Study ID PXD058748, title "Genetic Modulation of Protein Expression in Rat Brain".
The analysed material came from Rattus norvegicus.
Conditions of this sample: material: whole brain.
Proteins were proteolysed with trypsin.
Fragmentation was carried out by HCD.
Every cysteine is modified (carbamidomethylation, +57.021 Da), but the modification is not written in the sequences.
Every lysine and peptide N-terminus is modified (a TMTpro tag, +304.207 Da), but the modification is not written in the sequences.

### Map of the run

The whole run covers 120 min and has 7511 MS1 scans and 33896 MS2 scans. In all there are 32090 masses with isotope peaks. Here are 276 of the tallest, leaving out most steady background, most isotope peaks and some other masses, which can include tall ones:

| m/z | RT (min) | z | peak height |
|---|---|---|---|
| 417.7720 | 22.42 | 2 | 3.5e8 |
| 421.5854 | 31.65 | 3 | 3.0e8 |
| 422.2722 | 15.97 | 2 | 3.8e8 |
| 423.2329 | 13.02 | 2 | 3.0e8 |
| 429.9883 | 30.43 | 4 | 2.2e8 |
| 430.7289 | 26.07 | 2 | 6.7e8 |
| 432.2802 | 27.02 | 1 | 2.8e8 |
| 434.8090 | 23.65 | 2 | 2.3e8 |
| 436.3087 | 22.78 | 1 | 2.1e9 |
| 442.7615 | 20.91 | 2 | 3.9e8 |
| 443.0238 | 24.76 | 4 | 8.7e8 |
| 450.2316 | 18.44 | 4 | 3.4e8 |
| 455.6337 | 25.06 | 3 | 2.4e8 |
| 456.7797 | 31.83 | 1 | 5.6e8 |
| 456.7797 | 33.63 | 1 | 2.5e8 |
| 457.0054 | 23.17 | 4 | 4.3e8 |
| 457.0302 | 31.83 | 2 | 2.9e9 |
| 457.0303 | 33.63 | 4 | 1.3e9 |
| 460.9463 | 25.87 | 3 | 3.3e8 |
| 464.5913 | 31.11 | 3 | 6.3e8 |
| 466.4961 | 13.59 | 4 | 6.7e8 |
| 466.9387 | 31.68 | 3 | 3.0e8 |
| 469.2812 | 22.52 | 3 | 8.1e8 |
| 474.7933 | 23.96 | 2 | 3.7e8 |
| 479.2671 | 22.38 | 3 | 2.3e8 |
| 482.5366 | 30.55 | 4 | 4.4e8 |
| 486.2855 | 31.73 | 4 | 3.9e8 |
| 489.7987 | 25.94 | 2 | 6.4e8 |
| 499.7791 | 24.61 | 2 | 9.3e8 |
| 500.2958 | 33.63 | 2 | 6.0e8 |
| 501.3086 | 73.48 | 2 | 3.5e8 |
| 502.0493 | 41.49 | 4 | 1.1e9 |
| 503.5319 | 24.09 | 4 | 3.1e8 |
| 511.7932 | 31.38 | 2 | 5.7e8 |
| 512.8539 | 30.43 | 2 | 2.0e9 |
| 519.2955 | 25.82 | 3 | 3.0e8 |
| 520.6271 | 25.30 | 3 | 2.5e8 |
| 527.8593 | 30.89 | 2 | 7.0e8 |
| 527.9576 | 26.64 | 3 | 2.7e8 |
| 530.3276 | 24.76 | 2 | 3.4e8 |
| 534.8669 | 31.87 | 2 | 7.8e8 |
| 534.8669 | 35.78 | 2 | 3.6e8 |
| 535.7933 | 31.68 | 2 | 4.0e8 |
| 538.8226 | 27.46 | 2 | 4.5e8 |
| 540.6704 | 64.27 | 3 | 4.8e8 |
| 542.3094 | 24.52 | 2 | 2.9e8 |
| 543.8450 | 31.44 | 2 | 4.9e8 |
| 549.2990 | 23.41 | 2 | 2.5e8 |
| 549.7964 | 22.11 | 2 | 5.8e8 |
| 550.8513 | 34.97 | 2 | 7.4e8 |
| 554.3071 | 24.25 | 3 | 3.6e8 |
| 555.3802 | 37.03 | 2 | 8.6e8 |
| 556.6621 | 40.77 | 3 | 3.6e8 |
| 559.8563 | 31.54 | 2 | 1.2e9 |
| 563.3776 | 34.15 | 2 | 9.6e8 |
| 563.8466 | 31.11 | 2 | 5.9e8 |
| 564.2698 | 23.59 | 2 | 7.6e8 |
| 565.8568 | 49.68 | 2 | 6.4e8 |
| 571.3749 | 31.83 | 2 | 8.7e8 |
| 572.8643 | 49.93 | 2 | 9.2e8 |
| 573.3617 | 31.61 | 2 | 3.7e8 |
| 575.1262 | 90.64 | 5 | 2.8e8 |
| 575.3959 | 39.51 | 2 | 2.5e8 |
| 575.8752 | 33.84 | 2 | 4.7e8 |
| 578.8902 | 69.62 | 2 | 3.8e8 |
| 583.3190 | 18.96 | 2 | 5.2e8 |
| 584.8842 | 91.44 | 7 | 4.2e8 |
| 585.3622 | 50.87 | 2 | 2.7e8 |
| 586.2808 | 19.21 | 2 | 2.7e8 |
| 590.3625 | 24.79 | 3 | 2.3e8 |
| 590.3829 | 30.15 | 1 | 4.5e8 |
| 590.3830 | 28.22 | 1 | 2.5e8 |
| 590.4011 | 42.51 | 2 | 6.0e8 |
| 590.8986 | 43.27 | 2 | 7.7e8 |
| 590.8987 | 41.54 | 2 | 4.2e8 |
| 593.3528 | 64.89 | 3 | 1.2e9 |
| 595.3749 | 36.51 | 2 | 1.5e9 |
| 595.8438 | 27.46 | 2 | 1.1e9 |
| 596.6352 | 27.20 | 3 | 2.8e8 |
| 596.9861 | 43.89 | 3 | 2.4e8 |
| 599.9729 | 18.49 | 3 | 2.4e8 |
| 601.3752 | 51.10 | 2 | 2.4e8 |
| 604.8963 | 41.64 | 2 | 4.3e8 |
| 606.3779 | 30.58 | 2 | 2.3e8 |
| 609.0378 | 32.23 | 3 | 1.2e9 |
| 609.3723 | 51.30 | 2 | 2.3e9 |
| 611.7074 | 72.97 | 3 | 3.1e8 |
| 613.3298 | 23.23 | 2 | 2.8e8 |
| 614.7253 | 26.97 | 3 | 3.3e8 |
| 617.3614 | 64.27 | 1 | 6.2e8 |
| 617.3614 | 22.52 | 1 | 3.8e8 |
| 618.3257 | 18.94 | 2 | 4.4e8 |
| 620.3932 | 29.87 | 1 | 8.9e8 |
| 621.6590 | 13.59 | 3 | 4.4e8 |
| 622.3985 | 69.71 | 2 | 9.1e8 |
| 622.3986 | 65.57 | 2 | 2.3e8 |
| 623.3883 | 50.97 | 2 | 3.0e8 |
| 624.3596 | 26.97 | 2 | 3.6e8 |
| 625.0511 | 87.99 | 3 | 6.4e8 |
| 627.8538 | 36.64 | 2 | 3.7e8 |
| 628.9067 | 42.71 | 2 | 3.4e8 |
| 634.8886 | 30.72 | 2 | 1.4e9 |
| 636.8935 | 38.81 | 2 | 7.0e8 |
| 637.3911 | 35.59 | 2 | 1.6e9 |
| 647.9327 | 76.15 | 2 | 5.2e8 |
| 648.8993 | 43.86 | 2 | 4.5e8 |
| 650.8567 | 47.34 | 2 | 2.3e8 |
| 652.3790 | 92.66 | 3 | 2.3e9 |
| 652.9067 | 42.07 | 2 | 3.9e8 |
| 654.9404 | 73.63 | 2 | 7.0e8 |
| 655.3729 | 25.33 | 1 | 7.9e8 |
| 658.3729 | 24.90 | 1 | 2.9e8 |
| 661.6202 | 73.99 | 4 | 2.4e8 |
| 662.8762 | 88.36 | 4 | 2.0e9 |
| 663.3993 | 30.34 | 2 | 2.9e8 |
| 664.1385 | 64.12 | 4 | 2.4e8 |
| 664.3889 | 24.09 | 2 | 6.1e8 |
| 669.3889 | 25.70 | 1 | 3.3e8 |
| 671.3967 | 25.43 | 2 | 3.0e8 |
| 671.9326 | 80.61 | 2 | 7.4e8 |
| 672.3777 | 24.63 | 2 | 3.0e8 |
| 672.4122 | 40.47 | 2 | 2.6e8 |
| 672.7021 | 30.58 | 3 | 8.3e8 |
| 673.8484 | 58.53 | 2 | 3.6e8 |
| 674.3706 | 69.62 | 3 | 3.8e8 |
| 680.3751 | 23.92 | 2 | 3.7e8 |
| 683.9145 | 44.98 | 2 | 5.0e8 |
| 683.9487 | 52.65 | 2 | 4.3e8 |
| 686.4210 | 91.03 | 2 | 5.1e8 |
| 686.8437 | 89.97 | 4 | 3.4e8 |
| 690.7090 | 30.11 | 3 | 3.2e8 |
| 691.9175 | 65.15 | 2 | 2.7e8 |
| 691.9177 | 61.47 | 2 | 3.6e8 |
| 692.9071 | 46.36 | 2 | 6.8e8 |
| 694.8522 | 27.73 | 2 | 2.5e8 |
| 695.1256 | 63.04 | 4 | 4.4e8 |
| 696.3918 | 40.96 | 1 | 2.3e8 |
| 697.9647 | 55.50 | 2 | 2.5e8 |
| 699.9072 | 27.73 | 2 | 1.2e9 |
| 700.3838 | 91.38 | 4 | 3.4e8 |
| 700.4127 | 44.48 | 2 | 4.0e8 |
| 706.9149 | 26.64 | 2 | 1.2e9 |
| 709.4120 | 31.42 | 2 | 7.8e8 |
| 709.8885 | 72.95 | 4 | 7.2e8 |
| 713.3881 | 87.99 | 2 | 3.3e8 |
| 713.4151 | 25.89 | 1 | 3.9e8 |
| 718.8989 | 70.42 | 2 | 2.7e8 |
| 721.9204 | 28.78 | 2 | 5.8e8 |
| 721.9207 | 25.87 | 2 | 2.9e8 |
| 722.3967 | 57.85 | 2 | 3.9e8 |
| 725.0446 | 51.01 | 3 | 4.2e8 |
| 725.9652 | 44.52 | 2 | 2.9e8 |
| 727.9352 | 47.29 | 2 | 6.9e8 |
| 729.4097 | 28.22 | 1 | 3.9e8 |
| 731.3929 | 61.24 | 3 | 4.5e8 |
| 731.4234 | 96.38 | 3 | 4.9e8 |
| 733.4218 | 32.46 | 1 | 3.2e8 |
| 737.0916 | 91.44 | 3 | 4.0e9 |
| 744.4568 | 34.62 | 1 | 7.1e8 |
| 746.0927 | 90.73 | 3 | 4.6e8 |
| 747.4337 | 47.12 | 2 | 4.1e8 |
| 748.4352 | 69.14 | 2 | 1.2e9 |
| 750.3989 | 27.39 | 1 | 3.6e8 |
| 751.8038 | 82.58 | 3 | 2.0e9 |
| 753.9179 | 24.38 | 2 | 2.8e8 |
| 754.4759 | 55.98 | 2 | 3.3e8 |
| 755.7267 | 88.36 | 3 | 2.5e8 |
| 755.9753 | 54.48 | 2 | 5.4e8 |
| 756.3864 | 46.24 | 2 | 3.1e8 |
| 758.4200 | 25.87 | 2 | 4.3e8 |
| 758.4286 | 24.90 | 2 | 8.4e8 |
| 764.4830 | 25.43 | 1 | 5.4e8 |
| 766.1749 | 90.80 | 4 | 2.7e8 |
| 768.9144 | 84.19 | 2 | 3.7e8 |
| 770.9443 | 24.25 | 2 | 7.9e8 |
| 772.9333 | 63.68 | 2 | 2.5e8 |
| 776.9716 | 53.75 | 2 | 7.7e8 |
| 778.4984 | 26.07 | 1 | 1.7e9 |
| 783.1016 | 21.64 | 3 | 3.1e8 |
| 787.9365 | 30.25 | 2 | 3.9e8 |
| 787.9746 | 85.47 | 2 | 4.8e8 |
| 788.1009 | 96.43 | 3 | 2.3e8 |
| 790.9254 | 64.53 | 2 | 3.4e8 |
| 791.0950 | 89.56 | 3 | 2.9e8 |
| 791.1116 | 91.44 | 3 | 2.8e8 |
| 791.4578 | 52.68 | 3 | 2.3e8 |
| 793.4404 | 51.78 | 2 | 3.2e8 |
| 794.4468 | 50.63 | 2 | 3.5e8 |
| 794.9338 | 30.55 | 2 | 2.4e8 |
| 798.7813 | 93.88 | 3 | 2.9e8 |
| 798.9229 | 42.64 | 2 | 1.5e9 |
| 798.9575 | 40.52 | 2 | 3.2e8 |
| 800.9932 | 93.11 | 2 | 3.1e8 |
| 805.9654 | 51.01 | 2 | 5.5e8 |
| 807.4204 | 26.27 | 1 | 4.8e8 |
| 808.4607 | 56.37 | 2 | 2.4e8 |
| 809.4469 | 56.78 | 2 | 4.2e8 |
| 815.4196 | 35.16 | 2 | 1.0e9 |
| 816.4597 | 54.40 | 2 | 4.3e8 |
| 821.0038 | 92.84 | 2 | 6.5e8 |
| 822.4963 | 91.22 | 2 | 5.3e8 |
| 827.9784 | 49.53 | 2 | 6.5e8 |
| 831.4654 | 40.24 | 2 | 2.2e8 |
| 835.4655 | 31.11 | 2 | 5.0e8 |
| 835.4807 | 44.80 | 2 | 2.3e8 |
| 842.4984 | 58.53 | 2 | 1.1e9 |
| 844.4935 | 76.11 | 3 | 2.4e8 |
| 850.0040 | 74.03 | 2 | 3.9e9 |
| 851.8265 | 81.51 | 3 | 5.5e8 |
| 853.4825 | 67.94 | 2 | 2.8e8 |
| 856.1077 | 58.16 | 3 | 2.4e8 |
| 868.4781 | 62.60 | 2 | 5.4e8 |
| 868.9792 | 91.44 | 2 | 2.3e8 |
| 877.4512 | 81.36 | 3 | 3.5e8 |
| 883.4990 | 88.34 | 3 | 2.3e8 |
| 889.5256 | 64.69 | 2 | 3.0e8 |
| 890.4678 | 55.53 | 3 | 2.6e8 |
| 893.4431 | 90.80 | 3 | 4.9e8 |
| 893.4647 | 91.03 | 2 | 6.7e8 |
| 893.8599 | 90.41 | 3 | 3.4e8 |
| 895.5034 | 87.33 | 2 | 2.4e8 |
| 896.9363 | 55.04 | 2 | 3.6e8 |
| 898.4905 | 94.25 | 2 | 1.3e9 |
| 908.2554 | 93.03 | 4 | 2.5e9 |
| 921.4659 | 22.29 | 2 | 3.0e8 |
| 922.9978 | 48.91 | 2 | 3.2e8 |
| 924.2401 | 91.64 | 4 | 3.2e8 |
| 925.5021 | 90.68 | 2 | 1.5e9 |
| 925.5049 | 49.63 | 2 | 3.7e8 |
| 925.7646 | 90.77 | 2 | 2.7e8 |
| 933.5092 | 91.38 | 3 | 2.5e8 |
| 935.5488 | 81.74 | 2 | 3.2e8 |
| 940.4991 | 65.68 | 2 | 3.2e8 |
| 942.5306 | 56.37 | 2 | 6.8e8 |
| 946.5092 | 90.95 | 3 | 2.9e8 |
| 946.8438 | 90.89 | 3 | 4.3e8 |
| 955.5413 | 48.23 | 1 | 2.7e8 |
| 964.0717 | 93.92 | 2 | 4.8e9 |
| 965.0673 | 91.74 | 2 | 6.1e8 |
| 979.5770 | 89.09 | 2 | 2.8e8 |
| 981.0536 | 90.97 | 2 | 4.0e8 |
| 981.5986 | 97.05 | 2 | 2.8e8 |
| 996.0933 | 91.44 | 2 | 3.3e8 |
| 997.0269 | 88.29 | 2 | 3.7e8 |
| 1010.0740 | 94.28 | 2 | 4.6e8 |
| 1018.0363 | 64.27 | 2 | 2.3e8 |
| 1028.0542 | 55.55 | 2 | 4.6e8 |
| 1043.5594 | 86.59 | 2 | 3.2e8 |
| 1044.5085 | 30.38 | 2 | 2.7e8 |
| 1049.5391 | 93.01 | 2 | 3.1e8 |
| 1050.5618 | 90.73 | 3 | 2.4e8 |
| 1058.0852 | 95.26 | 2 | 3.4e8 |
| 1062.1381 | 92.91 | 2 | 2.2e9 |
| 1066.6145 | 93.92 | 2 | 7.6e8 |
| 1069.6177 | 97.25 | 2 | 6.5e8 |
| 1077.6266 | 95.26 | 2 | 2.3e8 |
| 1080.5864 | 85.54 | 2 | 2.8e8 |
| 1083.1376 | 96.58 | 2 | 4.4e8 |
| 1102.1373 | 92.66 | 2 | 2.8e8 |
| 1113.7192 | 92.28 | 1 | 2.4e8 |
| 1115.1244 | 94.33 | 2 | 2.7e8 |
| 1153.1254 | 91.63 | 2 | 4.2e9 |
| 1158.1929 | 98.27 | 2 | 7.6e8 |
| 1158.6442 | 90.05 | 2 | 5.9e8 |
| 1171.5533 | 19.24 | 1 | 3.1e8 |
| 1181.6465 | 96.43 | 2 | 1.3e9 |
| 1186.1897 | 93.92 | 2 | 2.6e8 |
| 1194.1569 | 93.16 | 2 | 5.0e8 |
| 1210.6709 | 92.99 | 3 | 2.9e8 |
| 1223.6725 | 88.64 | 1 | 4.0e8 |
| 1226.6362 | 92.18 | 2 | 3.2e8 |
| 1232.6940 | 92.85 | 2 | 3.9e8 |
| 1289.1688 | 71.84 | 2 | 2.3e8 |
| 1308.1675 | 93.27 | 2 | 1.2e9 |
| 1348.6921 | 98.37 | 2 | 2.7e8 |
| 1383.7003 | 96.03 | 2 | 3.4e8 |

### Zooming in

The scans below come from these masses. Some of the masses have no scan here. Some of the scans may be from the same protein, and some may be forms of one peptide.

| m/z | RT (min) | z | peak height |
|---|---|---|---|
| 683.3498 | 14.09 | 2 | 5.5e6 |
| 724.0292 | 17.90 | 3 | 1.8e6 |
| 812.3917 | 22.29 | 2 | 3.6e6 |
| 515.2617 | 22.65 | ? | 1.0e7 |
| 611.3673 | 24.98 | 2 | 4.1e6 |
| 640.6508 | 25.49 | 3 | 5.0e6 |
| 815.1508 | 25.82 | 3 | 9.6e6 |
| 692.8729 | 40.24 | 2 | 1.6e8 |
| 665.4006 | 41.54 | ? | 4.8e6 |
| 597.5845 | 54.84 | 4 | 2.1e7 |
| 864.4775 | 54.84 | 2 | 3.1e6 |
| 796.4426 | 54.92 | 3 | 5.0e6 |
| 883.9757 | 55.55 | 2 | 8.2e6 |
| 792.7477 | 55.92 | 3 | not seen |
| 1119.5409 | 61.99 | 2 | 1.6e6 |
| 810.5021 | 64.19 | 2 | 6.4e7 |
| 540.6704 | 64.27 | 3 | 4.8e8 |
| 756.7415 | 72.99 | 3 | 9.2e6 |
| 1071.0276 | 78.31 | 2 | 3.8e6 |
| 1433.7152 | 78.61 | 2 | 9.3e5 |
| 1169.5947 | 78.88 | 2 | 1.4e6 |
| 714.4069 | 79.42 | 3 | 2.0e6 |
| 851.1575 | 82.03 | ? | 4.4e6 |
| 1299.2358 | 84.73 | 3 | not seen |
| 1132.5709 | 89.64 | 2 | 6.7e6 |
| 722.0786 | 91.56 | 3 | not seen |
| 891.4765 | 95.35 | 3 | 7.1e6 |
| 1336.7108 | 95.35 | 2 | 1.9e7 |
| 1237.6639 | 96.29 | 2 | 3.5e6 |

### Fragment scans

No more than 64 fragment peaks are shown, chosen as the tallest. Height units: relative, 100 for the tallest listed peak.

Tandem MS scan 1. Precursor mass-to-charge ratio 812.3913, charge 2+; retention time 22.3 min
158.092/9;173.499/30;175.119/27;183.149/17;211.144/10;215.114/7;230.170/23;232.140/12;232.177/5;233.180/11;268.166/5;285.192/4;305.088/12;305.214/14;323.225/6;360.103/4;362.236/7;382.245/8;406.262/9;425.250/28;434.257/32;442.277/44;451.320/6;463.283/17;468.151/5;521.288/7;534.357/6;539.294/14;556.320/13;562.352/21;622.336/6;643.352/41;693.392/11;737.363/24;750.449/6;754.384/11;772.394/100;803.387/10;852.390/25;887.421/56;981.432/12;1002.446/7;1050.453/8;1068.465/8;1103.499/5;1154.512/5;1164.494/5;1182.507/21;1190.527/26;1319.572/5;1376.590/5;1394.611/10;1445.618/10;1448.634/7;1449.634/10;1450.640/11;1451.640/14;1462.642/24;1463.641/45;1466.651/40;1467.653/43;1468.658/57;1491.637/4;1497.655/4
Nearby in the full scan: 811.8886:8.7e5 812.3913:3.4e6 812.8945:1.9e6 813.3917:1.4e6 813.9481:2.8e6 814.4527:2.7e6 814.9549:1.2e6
Rank 1: ESTDDESNPLGR
Confidence in the match: 0.99
Close rivals: none in contention
Annotation: 772.394 y7 | 887.421 y8 | 442.277 y4 | 643.352 y6 | 434.257 b1 | 425.250 y4-NH3 | 175.119 y1 | 1190.527 y11 | 852.390 b5 | 737.363 b4 | 1182.507 b8 | 183.149 int. PL-CO | 305.214 intact tag | 539.294 y5-NH3 | 556.320 y5 | 981.432 b6 | 232.140 y2 | 754.384 y7-H2O | 211.144 int. PL | 803.387 p-H2O++ | 158.092 y1-NH3 | 406.262 a1 | 1050.453 b7-H2O | 1068.465 b7 | 521.288 b2 | 215.114 y2-NH3 | 1002.446 y9 | 622.336 b3 | 1164.494 b8-H2O | 1154.512 a8 | 1103.499 y10 | 268.166 int. PLG | 360.103 int. DDE

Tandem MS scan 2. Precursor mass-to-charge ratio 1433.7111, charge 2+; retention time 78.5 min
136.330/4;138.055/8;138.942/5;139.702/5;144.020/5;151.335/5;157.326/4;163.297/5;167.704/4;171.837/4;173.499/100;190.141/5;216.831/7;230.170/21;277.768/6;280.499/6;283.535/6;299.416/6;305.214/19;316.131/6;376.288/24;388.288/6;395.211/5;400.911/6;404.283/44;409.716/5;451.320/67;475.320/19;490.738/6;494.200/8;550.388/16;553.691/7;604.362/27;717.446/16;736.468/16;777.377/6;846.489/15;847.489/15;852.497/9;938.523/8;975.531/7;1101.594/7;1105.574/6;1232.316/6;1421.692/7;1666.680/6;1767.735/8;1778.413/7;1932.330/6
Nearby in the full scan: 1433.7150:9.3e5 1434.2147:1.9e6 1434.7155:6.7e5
Rank 1: VAELEEEQSQGSSSYSDWVK
Confidence in the match: 0.99
Close rivals: none in contention
Annotation: 451.320 y1 | 404.283 b1 | 604.362 b3 | 376.288 a1 | 305.214 intact tag | 475.320 b2 | 736.468 y3 | 550.388 y2 | 717.446 b4 | 847.489 b5 isotope | 846.489 b5 | 938.523 y5 | 975.531 b6 | 1101.594 y6

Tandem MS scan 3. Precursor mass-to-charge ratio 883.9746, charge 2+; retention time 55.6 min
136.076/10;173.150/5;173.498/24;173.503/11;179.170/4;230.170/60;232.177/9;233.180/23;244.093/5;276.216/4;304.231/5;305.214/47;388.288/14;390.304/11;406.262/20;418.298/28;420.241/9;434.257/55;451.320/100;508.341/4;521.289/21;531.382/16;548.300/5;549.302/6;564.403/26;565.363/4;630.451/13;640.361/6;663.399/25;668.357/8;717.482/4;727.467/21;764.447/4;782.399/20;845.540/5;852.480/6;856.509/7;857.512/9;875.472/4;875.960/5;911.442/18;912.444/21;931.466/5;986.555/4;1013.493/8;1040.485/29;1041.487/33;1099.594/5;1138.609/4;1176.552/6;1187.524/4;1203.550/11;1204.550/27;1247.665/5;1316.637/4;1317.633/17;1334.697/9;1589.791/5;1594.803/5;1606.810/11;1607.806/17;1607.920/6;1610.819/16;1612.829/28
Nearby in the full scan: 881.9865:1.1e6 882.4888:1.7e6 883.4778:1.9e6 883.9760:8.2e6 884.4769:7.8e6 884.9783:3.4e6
Rank 1: ESFNEEYLK
Confidence in the match: 0.99
Close rivals: none in contention
Annotation: 451.320 y1 | 434.257 b1 | 305.214 intact tag | 1041.487 b6 isotope | 1040.485 b6 | 564.403 y2 | 727.467 y3 | 521.289 b2 | 912.444 b5 isotope | 782.399 b4 | 406.262 a1 | 911.442 b5 | 1203.550 b7 | 136.076 imm. Y | 420.241 y4-NH3++ | 668.357 b3 | 856.509 y4 | 640.361 a3 | 1099.594 y6 | 1316.637 b8

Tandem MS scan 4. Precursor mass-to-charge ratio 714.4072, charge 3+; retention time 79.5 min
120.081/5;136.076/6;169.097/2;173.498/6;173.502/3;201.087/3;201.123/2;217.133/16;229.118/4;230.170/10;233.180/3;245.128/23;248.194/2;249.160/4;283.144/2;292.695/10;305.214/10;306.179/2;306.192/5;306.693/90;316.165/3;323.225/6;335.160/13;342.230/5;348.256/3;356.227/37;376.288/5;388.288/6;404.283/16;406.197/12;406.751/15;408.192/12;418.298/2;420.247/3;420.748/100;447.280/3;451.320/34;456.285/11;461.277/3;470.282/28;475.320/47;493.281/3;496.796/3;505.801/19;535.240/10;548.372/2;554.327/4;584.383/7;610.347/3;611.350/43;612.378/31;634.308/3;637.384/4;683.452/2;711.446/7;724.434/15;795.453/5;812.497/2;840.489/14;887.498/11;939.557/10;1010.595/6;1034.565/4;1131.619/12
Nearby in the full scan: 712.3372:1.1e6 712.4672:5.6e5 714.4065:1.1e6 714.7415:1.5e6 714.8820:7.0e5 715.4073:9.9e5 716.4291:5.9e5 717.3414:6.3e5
Rank 1: VAHVEVAPFYICK
Confidence in the match: 0.99
Close rivals: none in contention
Annotation: 420.748 b5++ | 306.693 b3++ | 475.320 b2 | 611.350 y2 | 356.227 b4++ | 451.320 y1 | 612.378 b3 | 470.282 b6++ | 245.128 int. PF | 505.801 b7++ | 404.283 b1 | 217.133 int. PF-CO | 724.434 y3 | 840.489 b5 | 1131.619 y6 | 408.192 int. PFY | 887.498 y4 | 939.557 b6 | 305.214 intact tag | 584.383 a3 | 711.446 b4 | 1010.595 b7 | 136.076 imm. Y | 120.081 imm. F | 376.288 a1 | 1034.565 y5 | 229.118 int. VE | 554.327 b8++ | 316.165 int. APF | 496.796 b7-H2O++ | 461.277 b6-H2O++ | 169.097 int. AP | 201.123 int. VE-CO | 812.497 a5 | 306.179 y2++ | 683.452 a4

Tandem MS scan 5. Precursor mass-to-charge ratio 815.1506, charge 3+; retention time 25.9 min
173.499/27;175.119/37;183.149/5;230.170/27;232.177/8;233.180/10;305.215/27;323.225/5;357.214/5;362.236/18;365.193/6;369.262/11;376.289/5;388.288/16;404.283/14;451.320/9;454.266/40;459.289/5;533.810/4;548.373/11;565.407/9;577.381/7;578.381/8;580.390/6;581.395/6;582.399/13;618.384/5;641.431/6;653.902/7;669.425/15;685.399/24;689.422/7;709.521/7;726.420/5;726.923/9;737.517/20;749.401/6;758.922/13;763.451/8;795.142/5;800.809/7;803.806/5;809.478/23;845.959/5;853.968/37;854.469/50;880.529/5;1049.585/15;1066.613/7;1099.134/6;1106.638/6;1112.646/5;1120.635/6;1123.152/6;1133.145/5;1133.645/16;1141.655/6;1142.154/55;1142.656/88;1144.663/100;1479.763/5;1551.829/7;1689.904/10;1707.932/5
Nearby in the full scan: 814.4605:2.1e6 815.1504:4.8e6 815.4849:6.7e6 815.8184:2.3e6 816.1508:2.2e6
Rank 1: KPLGSGSAAPQRPIATQR
Confidence in the match: 0.90
Close rivals: none in contention
Annotation: 854.469 y17++ isotope | 853.968 y17++ | 175.119 y1 | 305.215 intact tag | 685.399 y6 | 809.478 p-NH3+++ | 737.517 b1 | 1049.585 y9-NH3 | 369.262 b1++ | 1689.904 y17-NH3 | 689.422 b9++ | 1066.613 y9 | 709.521 a1 | 653.902 b8++ | 618.384 b7++ | 1479.763 y15-NH3 | 533.810 y9++

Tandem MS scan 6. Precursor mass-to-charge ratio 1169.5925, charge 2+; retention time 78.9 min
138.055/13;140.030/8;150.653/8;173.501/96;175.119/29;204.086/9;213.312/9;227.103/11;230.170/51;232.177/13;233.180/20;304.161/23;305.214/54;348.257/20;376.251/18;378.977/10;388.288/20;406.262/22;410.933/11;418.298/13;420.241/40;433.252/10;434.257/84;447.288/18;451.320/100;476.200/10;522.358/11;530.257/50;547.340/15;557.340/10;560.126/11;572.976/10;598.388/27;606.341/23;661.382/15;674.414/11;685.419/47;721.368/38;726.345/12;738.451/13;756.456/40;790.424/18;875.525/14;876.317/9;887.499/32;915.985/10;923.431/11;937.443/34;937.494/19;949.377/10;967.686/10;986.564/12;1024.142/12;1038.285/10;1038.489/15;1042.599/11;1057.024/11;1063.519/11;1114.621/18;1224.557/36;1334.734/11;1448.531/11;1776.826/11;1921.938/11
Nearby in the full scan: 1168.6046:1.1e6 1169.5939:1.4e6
Rank 1: ETADTDTADQVMASFK
Confidence in the match: 0.99
Close rivals: none in contention
Annotation: 451.320 y1 | 434.257 b1 | 305.214 intact tag | 685.419 y3 | 756.456 y4 | 721.368 b4 | 1224.557 b9 | 937.443 b6 | 887.499 y5 | 598.388 y2 | 606.341 b3 | 406.262 a1 | 1114.621 y7 | 1038.489 b7 | 738.451 y4-H2O | 986.564 y6

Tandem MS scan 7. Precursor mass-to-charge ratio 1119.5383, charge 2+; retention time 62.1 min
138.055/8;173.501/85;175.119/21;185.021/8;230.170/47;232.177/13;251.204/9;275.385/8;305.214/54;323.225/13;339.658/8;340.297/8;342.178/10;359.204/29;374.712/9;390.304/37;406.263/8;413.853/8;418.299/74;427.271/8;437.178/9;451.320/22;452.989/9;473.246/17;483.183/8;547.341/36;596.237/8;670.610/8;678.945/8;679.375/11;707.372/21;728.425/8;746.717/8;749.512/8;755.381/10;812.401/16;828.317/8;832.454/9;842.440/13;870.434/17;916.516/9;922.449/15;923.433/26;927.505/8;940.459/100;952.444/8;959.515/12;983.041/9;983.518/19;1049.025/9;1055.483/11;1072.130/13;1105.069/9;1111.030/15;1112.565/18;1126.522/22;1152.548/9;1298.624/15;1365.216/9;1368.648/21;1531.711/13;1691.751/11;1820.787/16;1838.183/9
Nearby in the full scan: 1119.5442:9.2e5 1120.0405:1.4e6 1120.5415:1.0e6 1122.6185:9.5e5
Rank 1: IECYLEADQGPANNPSR
Confidence in the match: 0.99
Close rivals: none in contention
Annotation: 940.459 y9 | 418.299 b1 | 305.214 intact tag | 390.304 a1 | 547.341 b2 | 359.204 y3 | 923.433 y9-NH3 | 1126.522 y11 | 175.119 y1 | 1368.648 y13 | 707.372 b3 | 983.518 b5 | 1112.565 b6 | 870.434 b4 | 473.246 y4 | 812.401 y8 | 1820.787 y16 | 922.449 y9-H2O | 1298.624 b8 | 1111.030 p-NH3++ | 842.440 a4 | 1531.711 y14 | 1055.483 y10 | 1691.751 y15 | 679.375 a3 | 755.381 y7 | 342.178 y3-NH3

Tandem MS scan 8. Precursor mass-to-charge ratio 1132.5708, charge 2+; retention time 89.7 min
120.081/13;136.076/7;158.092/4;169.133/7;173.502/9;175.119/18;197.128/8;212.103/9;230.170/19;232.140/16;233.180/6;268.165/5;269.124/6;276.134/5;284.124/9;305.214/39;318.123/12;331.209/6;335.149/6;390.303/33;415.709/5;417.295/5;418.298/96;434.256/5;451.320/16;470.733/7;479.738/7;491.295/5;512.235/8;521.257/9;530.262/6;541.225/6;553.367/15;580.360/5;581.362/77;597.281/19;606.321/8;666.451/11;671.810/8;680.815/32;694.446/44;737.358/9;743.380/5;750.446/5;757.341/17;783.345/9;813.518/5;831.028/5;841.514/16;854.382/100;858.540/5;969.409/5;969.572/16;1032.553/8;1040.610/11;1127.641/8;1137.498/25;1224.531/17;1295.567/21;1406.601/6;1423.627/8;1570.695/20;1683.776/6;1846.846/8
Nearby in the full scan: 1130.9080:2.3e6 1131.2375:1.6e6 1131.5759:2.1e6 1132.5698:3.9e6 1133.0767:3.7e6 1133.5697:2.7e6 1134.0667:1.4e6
Rank 1: LYIFQASPADAGEYVCR
Confidence in the match: 0.99
Close rivals: none in contention
Annotation: 854.382 y7 | 418.298 b1 | 581.362 b2 | 694.446 b3 | 305.214 intact tag | 390.303 a1 | 1137.498 y10 | 1295.567 y12 | 1570.695 y14 | 597.281 y4 | 175.119 y1 | 1224.531 y11 | 841.514 b4 | 969.572 b5 | 553.367 a2 | 120.081 imm. F | 318.123 y2-NH3 | 666.451 a3 | 1040.610 b6 | 284.124 int. PAD | 783.345 y6 | 1846.846 y16 | 1423.627 y13 | 1127.641 b7 | 136.076 imm. Y | 541.225 int. PADAGE | 335.149 y2 | 1683.776 y15 | 1406.601 y13-NH3 | 969.409 y8 | 813.518 a4 | 276.134 int. FQ | 158.092 y1-NH3

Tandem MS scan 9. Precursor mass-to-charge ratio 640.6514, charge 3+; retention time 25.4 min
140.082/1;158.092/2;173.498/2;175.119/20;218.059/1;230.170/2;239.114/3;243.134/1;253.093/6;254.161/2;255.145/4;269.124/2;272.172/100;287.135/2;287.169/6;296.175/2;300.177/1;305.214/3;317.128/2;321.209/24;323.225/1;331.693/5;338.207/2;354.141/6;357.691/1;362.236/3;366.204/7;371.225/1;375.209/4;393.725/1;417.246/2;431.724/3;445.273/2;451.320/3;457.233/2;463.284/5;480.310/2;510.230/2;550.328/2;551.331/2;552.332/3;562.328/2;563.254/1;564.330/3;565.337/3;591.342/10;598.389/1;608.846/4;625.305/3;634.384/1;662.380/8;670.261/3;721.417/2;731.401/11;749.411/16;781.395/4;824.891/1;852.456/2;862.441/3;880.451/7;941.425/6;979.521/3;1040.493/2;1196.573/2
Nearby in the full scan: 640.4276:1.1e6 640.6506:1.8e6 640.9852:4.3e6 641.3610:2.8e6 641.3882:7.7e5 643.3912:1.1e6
Rank 1: GTQASMVCGVTHDPR
Confidence in the match: 0.99
Close rivals: none in contention
Annotation: 272.172 y2 | 175.119 y1 | 749.411 b5 | 731.401 b5-H2O | 591.342 b3 | 662.380 b4 | 880.451 b6 | 941.425 y8 | 354.141 int. THD | 253.093 int. HD | 463.284 b2 | 255.145 y2-NH3 | 781.395 y7 | 362.236 b1 | 862.441 b6-H2O | 305.214 intact tag | 979.521 b7 | 239.114 int. TH | 625.305 y5 | 287.135 int. QAS | 254.161 y2-H2O | 158.092 y1-NH3 | 269.124 int. QAS-H2O | 852.456 a6 | 317.128 int. VCG | 445.273 b2-H2O | 1040.493 y9 | 721.417 a5 | 1196.573 b9 | 634.384 a4 | 218.059 int. CG | 824.891 b13++

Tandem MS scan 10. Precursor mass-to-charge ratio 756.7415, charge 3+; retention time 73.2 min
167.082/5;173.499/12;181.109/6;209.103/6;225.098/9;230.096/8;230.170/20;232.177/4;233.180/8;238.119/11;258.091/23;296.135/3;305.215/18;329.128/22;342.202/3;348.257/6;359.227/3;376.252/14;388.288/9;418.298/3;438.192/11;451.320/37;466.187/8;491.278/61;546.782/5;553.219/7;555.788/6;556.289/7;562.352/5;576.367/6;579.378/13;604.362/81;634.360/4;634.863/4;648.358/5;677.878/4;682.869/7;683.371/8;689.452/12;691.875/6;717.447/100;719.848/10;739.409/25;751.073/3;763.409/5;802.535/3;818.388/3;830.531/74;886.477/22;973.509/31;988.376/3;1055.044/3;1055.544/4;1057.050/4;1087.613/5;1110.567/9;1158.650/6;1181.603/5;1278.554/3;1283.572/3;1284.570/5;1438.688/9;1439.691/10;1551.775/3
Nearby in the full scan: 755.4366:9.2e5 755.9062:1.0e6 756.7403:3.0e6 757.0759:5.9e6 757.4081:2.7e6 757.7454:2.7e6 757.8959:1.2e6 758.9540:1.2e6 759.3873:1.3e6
Rank 1: ADLILPCAHSFCQK
Confidence in the match: 0.99
Close rivals: none in contention
Annotation: 717.447 b4 | 604.362 b3 | 830.531 b5 | 491.278 b2 | 451.320 y1 | 973.509 y5 | 739.409 y3 | 258.091 int. PC | 886.477 y4 | 329.128 int. PCA | 305.215 intact tag | 376.252 b1 | 579.378 y2 | 689.452 a4 | 719.848 y9++ | 1439.691 y9 isotope | 1438.688 y9 | 1110.567 y6 | 225.098 int. HS | 466.187 int. PCAH | 230.096 int. PC-CO | 683.371 b10-H2O++ isotope | 682.869 b10-H2O++ | 553.219 int. PCAHS | 556.289 y6++ isotope | 555.788 y6++ | 181.109 int. AH-CO | 209.103 int. AH | 348.257 a1 | 576.367 a3 | 1158.650 b8 | 691.875 b10++ | 1181.603 y7 | 562.352 y2-NH3 | 648.358 b9++ | 1087.613 b7 | 546.782 y6-H2O++ | 802.535 a5 | 296.135 int. AHS | 1551.775 y10 | 751.073 p-NH3+++ | 342.202 int. DLI

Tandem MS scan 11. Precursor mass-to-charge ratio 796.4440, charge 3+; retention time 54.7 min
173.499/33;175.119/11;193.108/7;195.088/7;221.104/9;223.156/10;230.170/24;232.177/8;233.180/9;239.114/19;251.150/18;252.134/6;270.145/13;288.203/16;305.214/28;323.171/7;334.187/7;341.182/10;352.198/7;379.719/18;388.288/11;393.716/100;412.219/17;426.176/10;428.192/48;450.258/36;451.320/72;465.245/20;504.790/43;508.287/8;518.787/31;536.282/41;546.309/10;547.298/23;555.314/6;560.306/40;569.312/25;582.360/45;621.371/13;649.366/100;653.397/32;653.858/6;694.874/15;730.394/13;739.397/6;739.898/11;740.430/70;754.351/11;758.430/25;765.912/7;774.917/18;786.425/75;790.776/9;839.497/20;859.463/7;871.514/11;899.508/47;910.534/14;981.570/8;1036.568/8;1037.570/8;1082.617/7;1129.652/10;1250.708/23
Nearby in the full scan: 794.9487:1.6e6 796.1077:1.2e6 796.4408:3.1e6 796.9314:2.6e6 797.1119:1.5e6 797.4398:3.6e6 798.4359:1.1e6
Rank 1: CAIHLHTPATAAVSAMK
Confidence in the match: 0.99
Close rivals: none in contention
Annotation: 649.366 b3 | 393.716 b4++ | 786.425 b4 | 451.320 y1 | 740.430 y4 | 899.508 b5 | 582.360 y2 | 536.282 b2 | 560.306 b7-H2O++ | 450.258 b5++ | 653.397 y3 | 518.787 b6++ | 305.214 intact tag | 569.312 b7++ | 758.430 a4 | 1250.708 y10 | 839.497 y5 | 465.245 b1 | 239.114 int. HT | 251.150 int. IH | 774.917 b12++ | 412.219 int. PATAA | 694.874 b10-H2O++ | 910.534 y6 | 270.145 int. TPA | 730.394 b11-H2O++ | 621.371 a3 | 739.898 b11++ isotope | 871.514 a5 | 341.182 int. PATA | 223.156 int. IH-CO | 790.776 p-NH3+++ | 221.104 int. HT-H2O | 1037.570 b6 isotope | 981.570 y7 | 1036.568 b6 | 508.287 a2 | 352.198 int. LHT | 1082.617 y8 | 334.187 int. LHT-H2O | 765.912 b12-H2O++ | 739.397 b11++ | 252.134 int. TPA-H2O

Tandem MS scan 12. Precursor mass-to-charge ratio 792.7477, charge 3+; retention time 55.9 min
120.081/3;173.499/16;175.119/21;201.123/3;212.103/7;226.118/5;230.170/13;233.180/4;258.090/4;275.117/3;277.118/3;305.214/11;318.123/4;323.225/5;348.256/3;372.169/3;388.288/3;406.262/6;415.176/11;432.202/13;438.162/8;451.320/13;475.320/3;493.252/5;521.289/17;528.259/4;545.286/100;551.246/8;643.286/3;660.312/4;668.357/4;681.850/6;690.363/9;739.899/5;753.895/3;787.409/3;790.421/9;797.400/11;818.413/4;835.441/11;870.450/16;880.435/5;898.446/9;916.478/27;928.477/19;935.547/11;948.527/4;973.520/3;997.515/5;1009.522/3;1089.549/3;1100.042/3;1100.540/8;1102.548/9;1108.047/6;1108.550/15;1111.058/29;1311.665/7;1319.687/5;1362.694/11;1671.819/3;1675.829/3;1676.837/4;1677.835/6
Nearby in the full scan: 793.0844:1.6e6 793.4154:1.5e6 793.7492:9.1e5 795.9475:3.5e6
Rank 1: TDFETVPQQRPIDLPCR
Confidence in the match: 0.99
Close rivals: none in contention
Annotation: 545.286 y4 | 916.478 b13++ | 175.119 y1 | 928.477 y15++ | 521.289 b2 | 870.450 y7 | 432.202 y3 | 1362.694 y11-NH3 | 415.176 y3-NH3 | 305.214 intact tag | 797.400 b4 | 790.421 y13++ | 898.446 b5 | 690.363 y11++ | 681.850 y11-NH3++ | 406.262 b1 | 880.435 b5-H2O | 739.899 y12++ | 997.515 b6 | 226.118 int. PQ | 528.259 y4-NH3 | 318.123 y2-NH3 | 668.357 b3 | 258.090 int. PC | 660.312 y5 | 201.123 int. TV | 120.081 imm. F | 1009.522 y8-NH3 | 753.895 b10++ | 643.286 y5-NH3 | 277.118 int. FE

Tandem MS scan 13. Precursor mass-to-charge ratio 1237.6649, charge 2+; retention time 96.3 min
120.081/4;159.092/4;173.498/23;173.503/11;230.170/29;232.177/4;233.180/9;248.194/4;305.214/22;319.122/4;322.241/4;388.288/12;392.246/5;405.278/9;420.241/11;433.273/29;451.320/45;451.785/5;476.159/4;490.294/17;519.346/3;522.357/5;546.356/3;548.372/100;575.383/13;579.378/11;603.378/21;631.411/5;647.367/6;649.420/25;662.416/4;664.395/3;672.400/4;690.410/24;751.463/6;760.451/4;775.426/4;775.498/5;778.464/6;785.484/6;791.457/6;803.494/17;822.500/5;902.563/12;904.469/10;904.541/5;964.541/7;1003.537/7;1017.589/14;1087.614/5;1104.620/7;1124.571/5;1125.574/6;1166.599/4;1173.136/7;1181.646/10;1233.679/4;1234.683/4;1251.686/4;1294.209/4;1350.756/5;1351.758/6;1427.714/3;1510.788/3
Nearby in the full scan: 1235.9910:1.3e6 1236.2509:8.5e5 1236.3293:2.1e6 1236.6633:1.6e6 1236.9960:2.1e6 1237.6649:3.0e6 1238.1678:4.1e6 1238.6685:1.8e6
Rank 1: QGLSLVDSFVCWETPK
Confidence in the match: 0.99
Close rivals: none in contention
Annotation: 548.372 y2 | 451.320 y1 | 433.273 b1 | 649.420 y3 | 690.410 b4 | 305.214 intact tag | 603.378 b3 | 490.294 b2 | 803.494 b5 | 1017.589 b7 | 575.383 a3 | 902.563 b6 | 405.278 a1 | 1104.620 b8 | 964.541 y5 | 778.464 y4 | 1351.758 b10 isotope | 1125.574 y6 isotope | 785.484 b5-H2O | 775.498 a5 | 1124.571 y6 | 631.411 y3-H2O | 1350.756 b10 | 476.159 int. CWE | 672.400 b4-H2O | 1234.683 b9-H2O isotope | 1251.686 b9 | 120.081 imm. F | 662.416 a4 | 159.092 imm. W | 1233.679 b9-H2O | 760.451 y4-H2O | 1510.788 b11

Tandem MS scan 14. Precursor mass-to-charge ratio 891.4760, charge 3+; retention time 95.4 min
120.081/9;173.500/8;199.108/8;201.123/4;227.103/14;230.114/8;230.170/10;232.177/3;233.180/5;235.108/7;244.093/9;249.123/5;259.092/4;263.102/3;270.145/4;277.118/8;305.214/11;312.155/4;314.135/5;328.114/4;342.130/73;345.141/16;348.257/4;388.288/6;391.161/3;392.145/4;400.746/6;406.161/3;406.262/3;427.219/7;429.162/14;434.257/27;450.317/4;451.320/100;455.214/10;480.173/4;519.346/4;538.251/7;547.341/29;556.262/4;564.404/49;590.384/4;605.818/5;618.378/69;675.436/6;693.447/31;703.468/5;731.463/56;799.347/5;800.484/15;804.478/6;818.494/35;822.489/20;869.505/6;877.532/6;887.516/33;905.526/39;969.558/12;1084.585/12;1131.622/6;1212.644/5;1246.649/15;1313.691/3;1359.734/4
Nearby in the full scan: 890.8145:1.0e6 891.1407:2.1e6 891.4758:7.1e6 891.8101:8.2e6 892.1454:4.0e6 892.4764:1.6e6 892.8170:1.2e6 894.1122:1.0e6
Rank 1: ELALSSPEDLTQDFEELK
Confidence in the match: 0.99
Close rivals: none in contention
Annotation: 451.320 y1 | 342.130 int. PED | 618.378 b3 | 731.463 b4 | 564.404 y2 | 905.526 b6 | 818.494 b5 | 887.516 b6-H2O | 693.447 y3 | 547.341 b2 | 434.257 b1 | 822.489 y4 | 345.141 int. TQD | 800.484 b5-H2O | 1246.649 b9 | 429.162 int. SPED | 227.103 int. PE | 1084.585 y6 | 969.558 y5 | 305.214 intact tag | 455.214 int. PEDL | 120.081 imm. F | 244.093 int. QD | 230.114 int. TQ | 277.118 int. FE | 199.108 int. PE-CO | 235.108 int. DF-CO | 675.436 y3-H2O | 877.532 a6 | 1131.622 b8 | 804.478 y4-H2O | 314.135 int. SPE | 249.123 int. FE-CO | 703.468 a4 | 1212.644 y7 | 201.123 int. LS | 1359.734 b10 | 519.346 a2 | 556.262 int. PEDLT | 392.145 int. DFE | 259.092 int. EE | 590.384 a3 | 406.262 a1 | 391.161 int. QDF | 406.161 int. FEE | 1313.691 y8 | 263.102 int. DF

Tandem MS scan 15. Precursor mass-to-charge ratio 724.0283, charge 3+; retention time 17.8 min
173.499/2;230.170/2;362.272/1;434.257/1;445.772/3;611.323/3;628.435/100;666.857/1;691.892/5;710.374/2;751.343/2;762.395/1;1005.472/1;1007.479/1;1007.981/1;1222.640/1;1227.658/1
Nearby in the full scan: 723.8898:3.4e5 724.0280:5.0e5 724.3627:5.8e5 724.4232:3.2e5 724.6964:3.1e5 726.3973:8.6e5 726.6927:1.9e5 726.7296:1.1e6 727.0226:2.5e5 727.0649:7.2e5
Rank 1: DDTDSPTEDGEKPR
Confidence in the match: 0.60
Close rivals: none in contention
Annotation: 445.772 y5++ | 751.343 b4 | 710.374 y10++ | 666.857 y9++

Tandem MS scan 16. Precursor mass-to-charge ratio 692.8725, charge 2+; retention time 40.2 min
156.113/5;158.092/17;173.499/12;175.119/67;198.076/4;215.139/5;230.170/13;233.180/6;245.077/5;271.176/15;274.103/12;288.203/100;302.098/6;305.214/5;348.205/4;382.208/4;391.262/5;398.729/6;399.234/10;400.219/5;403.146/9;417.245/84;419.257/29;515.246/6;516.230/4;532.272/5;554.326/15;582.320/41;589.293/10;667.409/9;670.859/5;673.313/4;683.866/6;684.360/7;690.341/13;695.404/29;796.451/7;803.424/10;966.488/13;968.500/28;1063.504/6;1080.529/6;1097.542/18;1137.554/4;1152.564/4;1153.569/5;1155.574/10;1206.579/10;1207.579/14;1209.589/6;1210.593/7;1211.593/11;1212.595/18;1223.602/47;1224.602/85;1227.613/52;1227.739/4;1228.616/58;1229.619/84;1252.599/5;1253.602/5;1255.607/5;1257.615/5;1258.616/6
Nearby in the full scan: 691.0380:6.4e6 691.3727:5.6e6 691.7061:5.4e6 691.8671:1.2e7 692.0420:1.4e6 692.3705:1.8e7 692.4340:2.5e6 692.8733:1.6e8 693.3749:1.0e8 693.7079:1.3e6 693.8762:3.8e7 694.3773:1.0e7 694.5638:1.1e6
Rank 1: NYITGDELR
Confidence in the match: 0.99
Close rivals: none in contention
Annotation: 288.203 y2 | 417.245 y3 | 175.119 y1 | 582.320 b2 | 419.257 b1 | 695.404 b3 | 968.500 b6 | 1097.542 b7 | 158.092 y1-NH3 | 271.176 y2-NH3 | 554.326 a2 | 690.341 y6 | 966.488 y8 | 274.103 int. TGD | 803.424 y7 | 399.234 y3-H2O | 589.293 y5 | 403.146 int. TGDE | 667.409 a3 | 796.451 b4 | 684.360 p-NH3++ | 515.246 y4-NH3 | 302.098 int. GDE | 683.866 p-H2O++ | 532.272 y4 | 305.214 intact tag | 245.077 int. DE | 400.219 y3-NH3 | 391.262 a1 | 215.139 int. IT | 673.313 y6-NH3

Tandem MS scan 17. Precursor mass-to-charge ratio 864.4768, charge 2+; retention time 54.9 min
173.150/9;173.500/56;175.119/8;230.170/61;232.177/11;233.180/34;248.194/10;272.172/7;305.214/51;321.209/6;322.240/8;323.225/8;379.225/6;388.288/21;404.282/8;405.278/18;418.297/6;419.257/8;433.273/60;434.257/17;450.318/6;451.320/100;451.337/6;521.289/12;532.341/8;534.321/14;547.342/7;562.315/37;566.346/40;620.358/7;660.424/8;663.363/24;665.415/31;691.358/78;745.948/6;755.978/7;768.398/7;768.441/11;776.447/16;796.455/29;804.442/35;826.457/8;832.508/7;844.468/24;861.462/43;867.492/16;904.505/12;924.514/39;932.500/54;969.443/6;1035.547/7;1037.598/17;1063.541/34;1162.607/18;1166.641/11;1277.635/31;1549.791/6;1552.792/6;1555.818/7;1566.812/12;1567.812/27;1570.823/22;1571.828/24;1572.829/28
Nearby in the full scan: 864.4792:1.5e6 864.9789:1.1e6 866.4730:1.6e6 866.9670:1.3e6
Rank 1: QEELGAMVDK
Confidence in the match: 0.99
Close rivals: none in contention
Annotation: 451.320 y1 | 691.358 b3 | 433.273 b1 | 932.500 b6 | 305.214 intact tag | 861.462 b5 | 566.346 y2 | 924.514 y6 | 562.315 b2 | 804.442 b4 | 1063.541 b7 | 1277.635 b9 | 665.415 y3 | 796.455 y4 | 663.363 a3 | 1162.607 b8 | 405.278 a1 | 1037.598 y7 | 776.447 a4 | 867.492 y5 | 534.321 a2 | 904.505 a6 | 1166.641 y8 | 1035.547 a7

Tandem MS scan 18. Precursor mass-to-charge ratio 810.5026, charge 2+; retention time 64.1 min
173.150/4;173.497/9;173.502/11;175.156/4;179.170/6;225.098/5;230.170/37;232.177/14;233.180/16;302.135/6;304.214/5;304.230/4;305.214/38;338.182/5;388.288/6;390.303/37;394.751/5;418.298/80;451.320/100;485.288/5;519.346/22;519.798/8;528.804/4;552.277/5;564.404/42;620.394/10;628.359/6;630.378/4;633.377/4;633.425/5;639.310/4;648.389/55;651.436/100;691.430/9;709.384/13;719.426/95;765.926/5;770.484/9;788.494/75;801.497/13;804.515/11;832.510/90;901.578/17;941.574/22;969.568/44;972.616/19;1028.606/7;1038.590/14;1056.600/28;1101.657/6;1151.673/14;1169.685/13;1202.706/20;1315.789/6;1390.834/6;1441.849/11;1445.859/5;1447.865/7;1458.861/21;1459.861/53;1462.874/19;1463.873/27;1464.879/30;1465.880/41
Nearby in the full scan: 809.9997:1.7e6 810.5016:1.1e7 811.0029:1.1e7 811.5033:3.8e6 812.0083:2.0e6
Rank 1: ITEALHSIK
Confidence in the match: 0.99
Close rivals: none in contention
Annotation: 451.320 y1 | 651.436 y3 | 719.426 b4 | 832.510 b5 | 418.298 b1 | 788.494 y4 | 648.389 b3 | 969.568 b6 | 564.404 y2 | 305.214 intact tag | 390.303 a1 | 1056.600 b7 | 941.574 a6 | 519.346 b2 | 1202.706 y8 | 972.616 y6 | 901.578 y5 | 1038.590 b7-H2O | 1151.673 b8-H2O | 1169.685 b8 | 801.497 p-H2O++ | 804.515 a5 | 620.394 a3 | 691.430 a4 | 770.484 y4-H2O | 519.798 b7-H2O++ | 1028.606 a7 | 302.135 int. TEA | 1101.657 y7 | 485.288 b6++ | 338.182 int. LHS | 225.098 int. HS | 633.425 y3-H2O | 394.751 y4++ | 630.378 b3-H2O | 528.804 b7++

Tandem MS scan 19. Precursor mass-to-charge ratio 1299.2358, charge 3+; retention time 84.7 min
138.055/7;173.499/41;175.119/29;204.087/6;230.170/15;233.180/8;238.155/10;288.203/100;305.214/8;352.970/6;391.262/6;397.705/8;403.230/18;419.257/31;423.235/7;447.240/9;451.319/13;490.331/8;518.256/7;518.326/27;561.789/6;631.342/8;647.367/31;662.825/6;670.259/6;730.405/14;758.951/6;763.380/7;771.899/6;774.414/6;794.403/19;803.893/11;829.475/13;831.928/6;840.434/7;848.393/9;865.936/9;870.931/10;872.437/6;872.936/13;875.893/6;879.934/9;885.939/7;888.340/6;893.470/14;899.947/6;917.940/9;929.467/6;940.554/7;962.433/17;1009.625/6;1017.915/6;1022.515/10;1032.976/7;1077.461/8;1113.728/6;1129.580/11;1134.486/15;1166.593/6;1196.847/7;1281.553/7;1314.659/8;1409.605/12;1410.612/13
Rank 1: NVEM(ox)VEGNQGQMCINM(ox)EWGAFGDNGCLDDIR
Confidence in the match: 0.50
Close rivals: NVEM(ox)VEGNQGQM(ox)CINMEWGAFGDNGCLDDIR, 0.45
The site of the modification is ambiguous.
Annotation for the first candidate: 288.203 y2 | 419.257 b1 | 647.367 b3 | 175.119 y1 | 518.326 b2 | 794.403 b4 | 403.230 y3 | 962.433 y8 | 1134.486 y10 | 730.405 b4-CH4SO | 893.470 b5 | 1410.612 y13 isotope | 829.475 b5-CH4SO | 1409.605 y13 | 1129.580 b8-CH4SO | 1022.515 b6 | 848.393 y7 | 1077.461 y9 | 490.331 a2 | 631.342 y5 | 305.214 intact tag | 1314.659 b10-CH4SO | 1281.553 y11 | 518.256 y4 | 391.262 a1

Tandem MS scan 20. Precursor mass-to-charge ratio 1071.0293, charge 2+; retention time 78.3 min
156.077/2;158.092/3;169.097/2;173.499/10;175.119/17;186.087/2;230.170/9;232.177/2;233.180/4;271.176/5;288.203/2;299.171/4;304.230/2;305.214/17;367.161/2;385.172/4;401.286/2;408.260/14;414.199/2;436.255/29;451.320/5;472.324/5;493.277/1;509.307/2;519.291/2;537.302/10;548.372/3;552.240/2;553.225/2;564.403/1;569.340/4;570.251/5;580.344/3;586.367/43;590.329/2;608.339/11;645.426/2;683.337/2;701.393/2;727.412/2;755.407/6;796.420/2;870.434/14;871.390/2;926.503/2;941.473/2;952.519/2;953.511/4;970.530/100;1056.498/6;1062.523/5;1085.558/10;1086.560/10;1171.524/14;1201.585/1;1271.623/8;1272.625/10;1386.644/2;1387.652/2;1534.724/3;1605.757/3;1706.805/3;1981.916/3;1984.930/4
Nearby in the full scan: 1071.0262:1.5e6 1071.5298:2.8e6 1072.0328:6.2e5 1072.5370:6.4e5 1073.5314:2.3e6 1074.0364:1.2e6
Rank 1: MTAFDADDPATDNALLR
Confidence in the match: 0.99
Close rivals: none in contention
Annotation: 970.530 y9 | 586.367 y5 | 436.255 b1 | 175.119 y1 | 305.214 intact tag | 1171.524 b8 | 870.434 b5 | 408.260 a1 | 608.339 b3 | 1086.560 y10 isotope | 1272.625 y12 isotope | 1085.558 y10 | 537.302 b2 | 1271.623 y12 | 755.407 b4 | 1056.498 b7 | 1062.523 p-NH3++ | 472.324 y4 | 570.251 int. PATDNA | 271.176 y2-NH3 | 953.511 y9-NH3 | 385.172 int. DPAT | 299.171 int. NAL | 569.340 y5-NH3 | 580.344 a3 | 158.092 y1-NH3 | 590.329 b3-H2O | 1387.652 y13 isotope | 401.286 y3 | 519.291 b2-H2O | 952.519 y9-H2O | 169.097 int. PA | 701.393 y6 | 288.203 y2 | 941.473 b6 | 186.087 int. NA | 1386.644 y13 | 727.412 a4 | 509.307 a2 | 414.199 int. DNAL

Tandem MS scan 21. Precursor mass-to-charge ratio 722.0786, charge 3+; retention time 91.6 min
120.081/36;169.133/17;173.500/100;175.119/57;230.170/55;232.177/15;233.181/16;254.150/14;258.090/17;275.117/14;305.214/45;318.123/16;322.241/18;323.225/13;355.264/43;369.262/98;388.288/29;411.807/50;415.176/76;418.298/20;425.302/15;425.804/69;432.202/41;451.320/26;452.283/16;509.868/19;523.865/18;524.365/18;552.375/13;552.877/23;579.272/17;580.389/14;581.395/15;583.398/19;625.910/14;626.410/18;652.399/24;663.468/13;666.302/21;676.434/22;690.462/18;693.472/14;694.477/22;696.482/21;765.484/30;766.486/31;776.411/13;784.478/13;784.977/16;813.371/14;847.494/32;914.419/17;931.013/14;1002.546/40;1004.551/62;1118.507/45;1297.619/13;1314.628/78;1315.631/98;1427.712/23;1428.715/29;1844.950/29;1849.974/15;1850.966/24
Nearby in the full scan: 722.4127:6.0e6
Rank 1: KLPVGFTFSFPCR
Confidence in the match: 0.99
Close rivals: none in contention
Annotation: 369.262 b1++ | 1315.631 y11 isotope | 1314.628 y11 | 415.176 y3-NH3 | 425.804 b2++ | 175.119 y1 | 305.214 intact tag | 1118.507 y9 | 432.202 y3 | 120.081 imm. F | 1428.715 y12 isotope | 1427.712 y12 | 676.434 b7++ | 666.302 y5 | 626.410 b6++ isotope | 524.365 b4++ isotope | 523.865 b4++ | 579.272 y4 | 914.419 y7 | 784.977 b9-NH3++ | 318.123 y2-NH3 | 813.371 y6 | 625.910 b6++ | 254.150 int. PVG | 552.375 b5++ | 784.478 b9-H2O++

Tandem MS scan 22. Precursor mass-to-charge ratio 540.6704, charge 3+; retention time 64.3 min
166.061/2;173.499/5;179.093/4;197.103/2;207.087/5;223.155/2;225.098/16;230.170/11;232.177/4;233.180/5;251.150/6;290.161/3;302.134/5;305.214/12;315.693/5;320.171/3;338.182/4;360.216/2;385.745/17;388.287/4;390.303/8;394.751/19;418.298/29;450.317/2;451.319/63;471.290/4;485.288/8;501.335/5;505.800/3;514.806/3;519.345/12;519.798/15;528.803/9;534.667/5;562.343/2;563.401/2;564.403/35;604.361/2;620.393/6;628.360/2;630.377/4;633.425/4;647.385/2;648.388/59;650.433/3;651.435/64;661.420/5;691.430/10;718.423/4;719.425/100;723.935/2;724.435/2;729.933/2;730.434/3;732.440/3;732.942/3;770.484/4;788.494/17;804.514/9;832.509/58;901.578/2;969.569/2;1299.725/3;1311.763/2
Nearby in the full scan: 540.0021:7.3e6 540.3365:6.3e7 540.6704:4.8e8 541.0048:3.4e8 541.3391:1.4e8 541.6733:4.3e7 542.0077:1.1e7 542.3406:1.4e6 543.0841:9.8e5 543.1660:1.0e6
Same neutral mass as scan 18, in a different charge state and at about the same time. Recurring here: scan 18's b6++, b7++, y1, y2, y3, y4, y4++ and y5.
Rank 1: ITEALHSIK
Confidence in the match: 0.99
Close rivals: none in contention
Annotation: 719.425 b4 | 651.435 y3 | 451.319 y1 | 648.388 b3 | 832.509 b5 | 564.403 y2 | 418.298 b1 | 394.751 y4++ | 385.745 y4-H2O++ | 788.494 y4 | 225.098 int. HS | 519.798 b7-H2O++ | 519.345 b2 | 305.214 intact tag | 691.430 a4 | 528.803 b7++ | 804.514 a5 | 390.303 a1 | 485.288 b6++ | 251.150 int. LH | 620.393 a3 | 534.667 p-H2O+++ | 501.335 b2-H2O | 302.134 int. TEA | 207.087 int. HS-H2O | 338.182 int. LHS | 630.377 b3-H2O | 633.425 y3-H2O | 770.484 y4-H2O | 320.171 int. LHS-H2O | 197.103 int. HS-CO | 901.578 y5 | 223.155 int. LH-CO | 969.569 b6

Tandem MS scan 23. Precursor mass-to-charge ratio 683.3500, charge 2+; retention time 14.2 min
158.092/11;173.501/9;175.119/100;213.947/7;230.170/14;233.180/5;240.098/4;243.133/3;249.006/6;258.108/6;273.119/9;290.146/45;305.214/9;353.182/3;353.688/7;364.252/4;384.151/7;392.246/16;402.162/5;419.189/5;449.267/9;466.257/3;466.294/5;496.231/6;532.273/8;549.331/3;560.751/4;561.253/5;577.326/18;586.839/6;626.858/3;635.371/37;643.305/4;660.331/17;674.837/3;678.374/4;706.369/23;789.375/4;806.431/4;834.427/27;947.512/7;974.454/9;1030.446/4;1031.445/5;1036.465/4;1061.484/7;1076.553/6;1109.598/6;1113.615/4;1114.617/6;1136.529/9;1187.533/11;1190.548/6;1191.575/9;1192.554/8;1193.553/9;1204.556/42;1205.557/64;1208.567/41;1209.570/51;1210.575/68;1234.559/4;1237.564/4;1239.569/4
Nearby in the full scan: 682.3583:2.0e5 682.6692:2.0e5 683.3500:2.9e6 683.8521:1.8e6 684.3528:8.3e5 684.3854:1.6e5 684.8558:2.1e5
Rank 1: SGQEQIEDR
Confidence in the match: 0.99
Close rivals: none in contention
Annotation: 175.119 y1 | 290.146 y2 | 834.427 b5 | 706.369 b4 | 577.326 b3 | 660.331 y5 | 392.246 b1 | 158.092 y1-NH3 | 1191.575 b8 | 273.119 y2-NH3 | 449.267 b2 | 974.454 y8 | 305.214 intact tag | 532.273 y4 | 947.512 b6 | 1076.553 b7 | 258.108 int. QE | 419.189 y3 | 402.162 y3-NH3 | 643.305 y5-NH3 | 364.252 a1 | 240.098 int. QE-H2O | 678.374 a4 | 789.375 y6 | 806.431 a5 | 674.837 p-NH3++ | 243.133 int. IE | 549.331 a3

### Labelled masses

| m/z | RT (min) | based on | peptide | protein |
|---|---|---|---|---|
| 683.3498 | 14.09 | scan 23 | SGQEQIEDR | Hip1r |
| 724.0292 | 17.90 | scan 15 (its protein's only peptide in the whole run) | DDTDSPTEDGEKPR (uncertain) | Mgrn1, if the peptide is right (rests on one peptide) |
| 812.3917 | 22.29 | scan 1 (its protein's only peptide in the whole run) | ESTDDESNPLGR | Trip12 (rests on one peptide) |
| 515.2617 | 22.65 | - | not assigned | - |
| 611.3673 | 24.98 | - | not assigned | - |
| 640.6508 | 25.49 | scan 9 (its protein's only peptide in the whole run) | GTQASMVCGVTHDPR | Sdk2 (rests on one peptide) |
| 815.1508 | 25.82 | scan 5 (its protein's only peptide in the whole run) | KPLGSGSAAPQRPIATQR | Mapre1 (rests on one peptide) |
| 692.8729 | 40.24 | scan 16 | NYITGDELR | Actn1 |
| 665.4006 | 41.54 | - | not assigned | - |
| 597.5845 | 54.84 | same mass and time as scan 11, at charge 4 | CAIHLHTPATAAVSAMK | Add2 |
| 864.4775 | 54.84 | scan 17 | QEELGAMVDK | Hip1r |
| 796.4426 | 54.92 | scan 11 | CAIHLHTPATAAVSAMK | Add2 |
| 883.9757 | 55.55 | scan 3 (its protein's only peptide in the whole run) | ESFNEEYLK | Smpdl3b (rests on one peptide) |
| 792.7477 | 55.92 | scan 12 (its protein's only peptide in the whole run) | TDFETVPQQRPIDLPCR | Fam221a (rests on one peptide) |
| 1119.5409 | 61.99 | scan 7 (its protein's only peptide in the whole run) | IECYLEADQGPANNPSR | Cep41 (rests on one peptide) |
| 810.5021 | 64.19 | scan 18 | ITEALHSIK | Ca2 |
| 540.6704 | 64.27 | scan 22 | ITEALHSIK | Ca2 |
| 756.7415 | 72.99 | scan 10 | ADLILPCAHSFCQK | Rnf141 |
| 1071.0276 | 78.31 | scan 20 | MTAFDADDPATDNALLR | Cdh13 |
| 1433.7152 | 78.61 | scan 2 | VAELEEEQSQGSSSYSDWVK | Map1a |
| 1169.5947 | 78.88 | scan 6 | ETADTDTADQVMASFK | Actn1 |
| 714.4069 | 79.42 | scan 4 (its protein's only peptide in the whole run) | VAHVEVAPFYICK | Xpr1 (rests on one peptide) |
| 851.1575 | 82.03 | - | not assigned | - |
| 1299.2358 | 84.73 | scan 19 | NVEM(ox)VEGNQGQMCINM(ox)EWGAFGDNGCLDDIR (site uncertain) | Hk1 |
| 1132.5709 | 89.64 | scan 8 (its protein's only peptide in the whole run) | LYIFQASPADAGEYVCR | Hspg2 (rests on one peptide) |
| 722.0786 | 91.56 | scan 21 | KLPVGFTFSFPCR | Hk1 |
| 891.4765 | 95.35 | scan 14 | ELALSSPEDLTQDFEELK | Map1a |
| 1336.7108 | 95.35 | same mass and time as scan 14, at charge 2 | ELALSSPEDLTQDFEELK | Map1a |
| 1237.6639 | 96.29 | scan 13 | QGLSLVDSFVCWETPK | Rftn2 |

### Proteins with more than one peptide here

- Scans 2 and 14: 2 peptides of Microtubule-associated protein 1A (Map1a, P34926). These scans cover residues 106-125 and 522-539 of its 2774 residues.
- Scans 6 and 16: 2 peptides of Alpha-actinin-1 (Actn1, Q9Z1P2). These scans cover residues 819-834 and 841-849 of its 892 residues.
- Scans 17 and 23: 2 peptides of Huntingtin interacting protein 1 related (Hip1r, F1LML7). These scans cover residues 777-786 and 956-964 of its 1073 residues.
- Scans 19 and 21: 2 peptides of Hexokinase-1 (Hk1, P05708). These scans cover residues 147-159 and 692-722 of its 918 residues.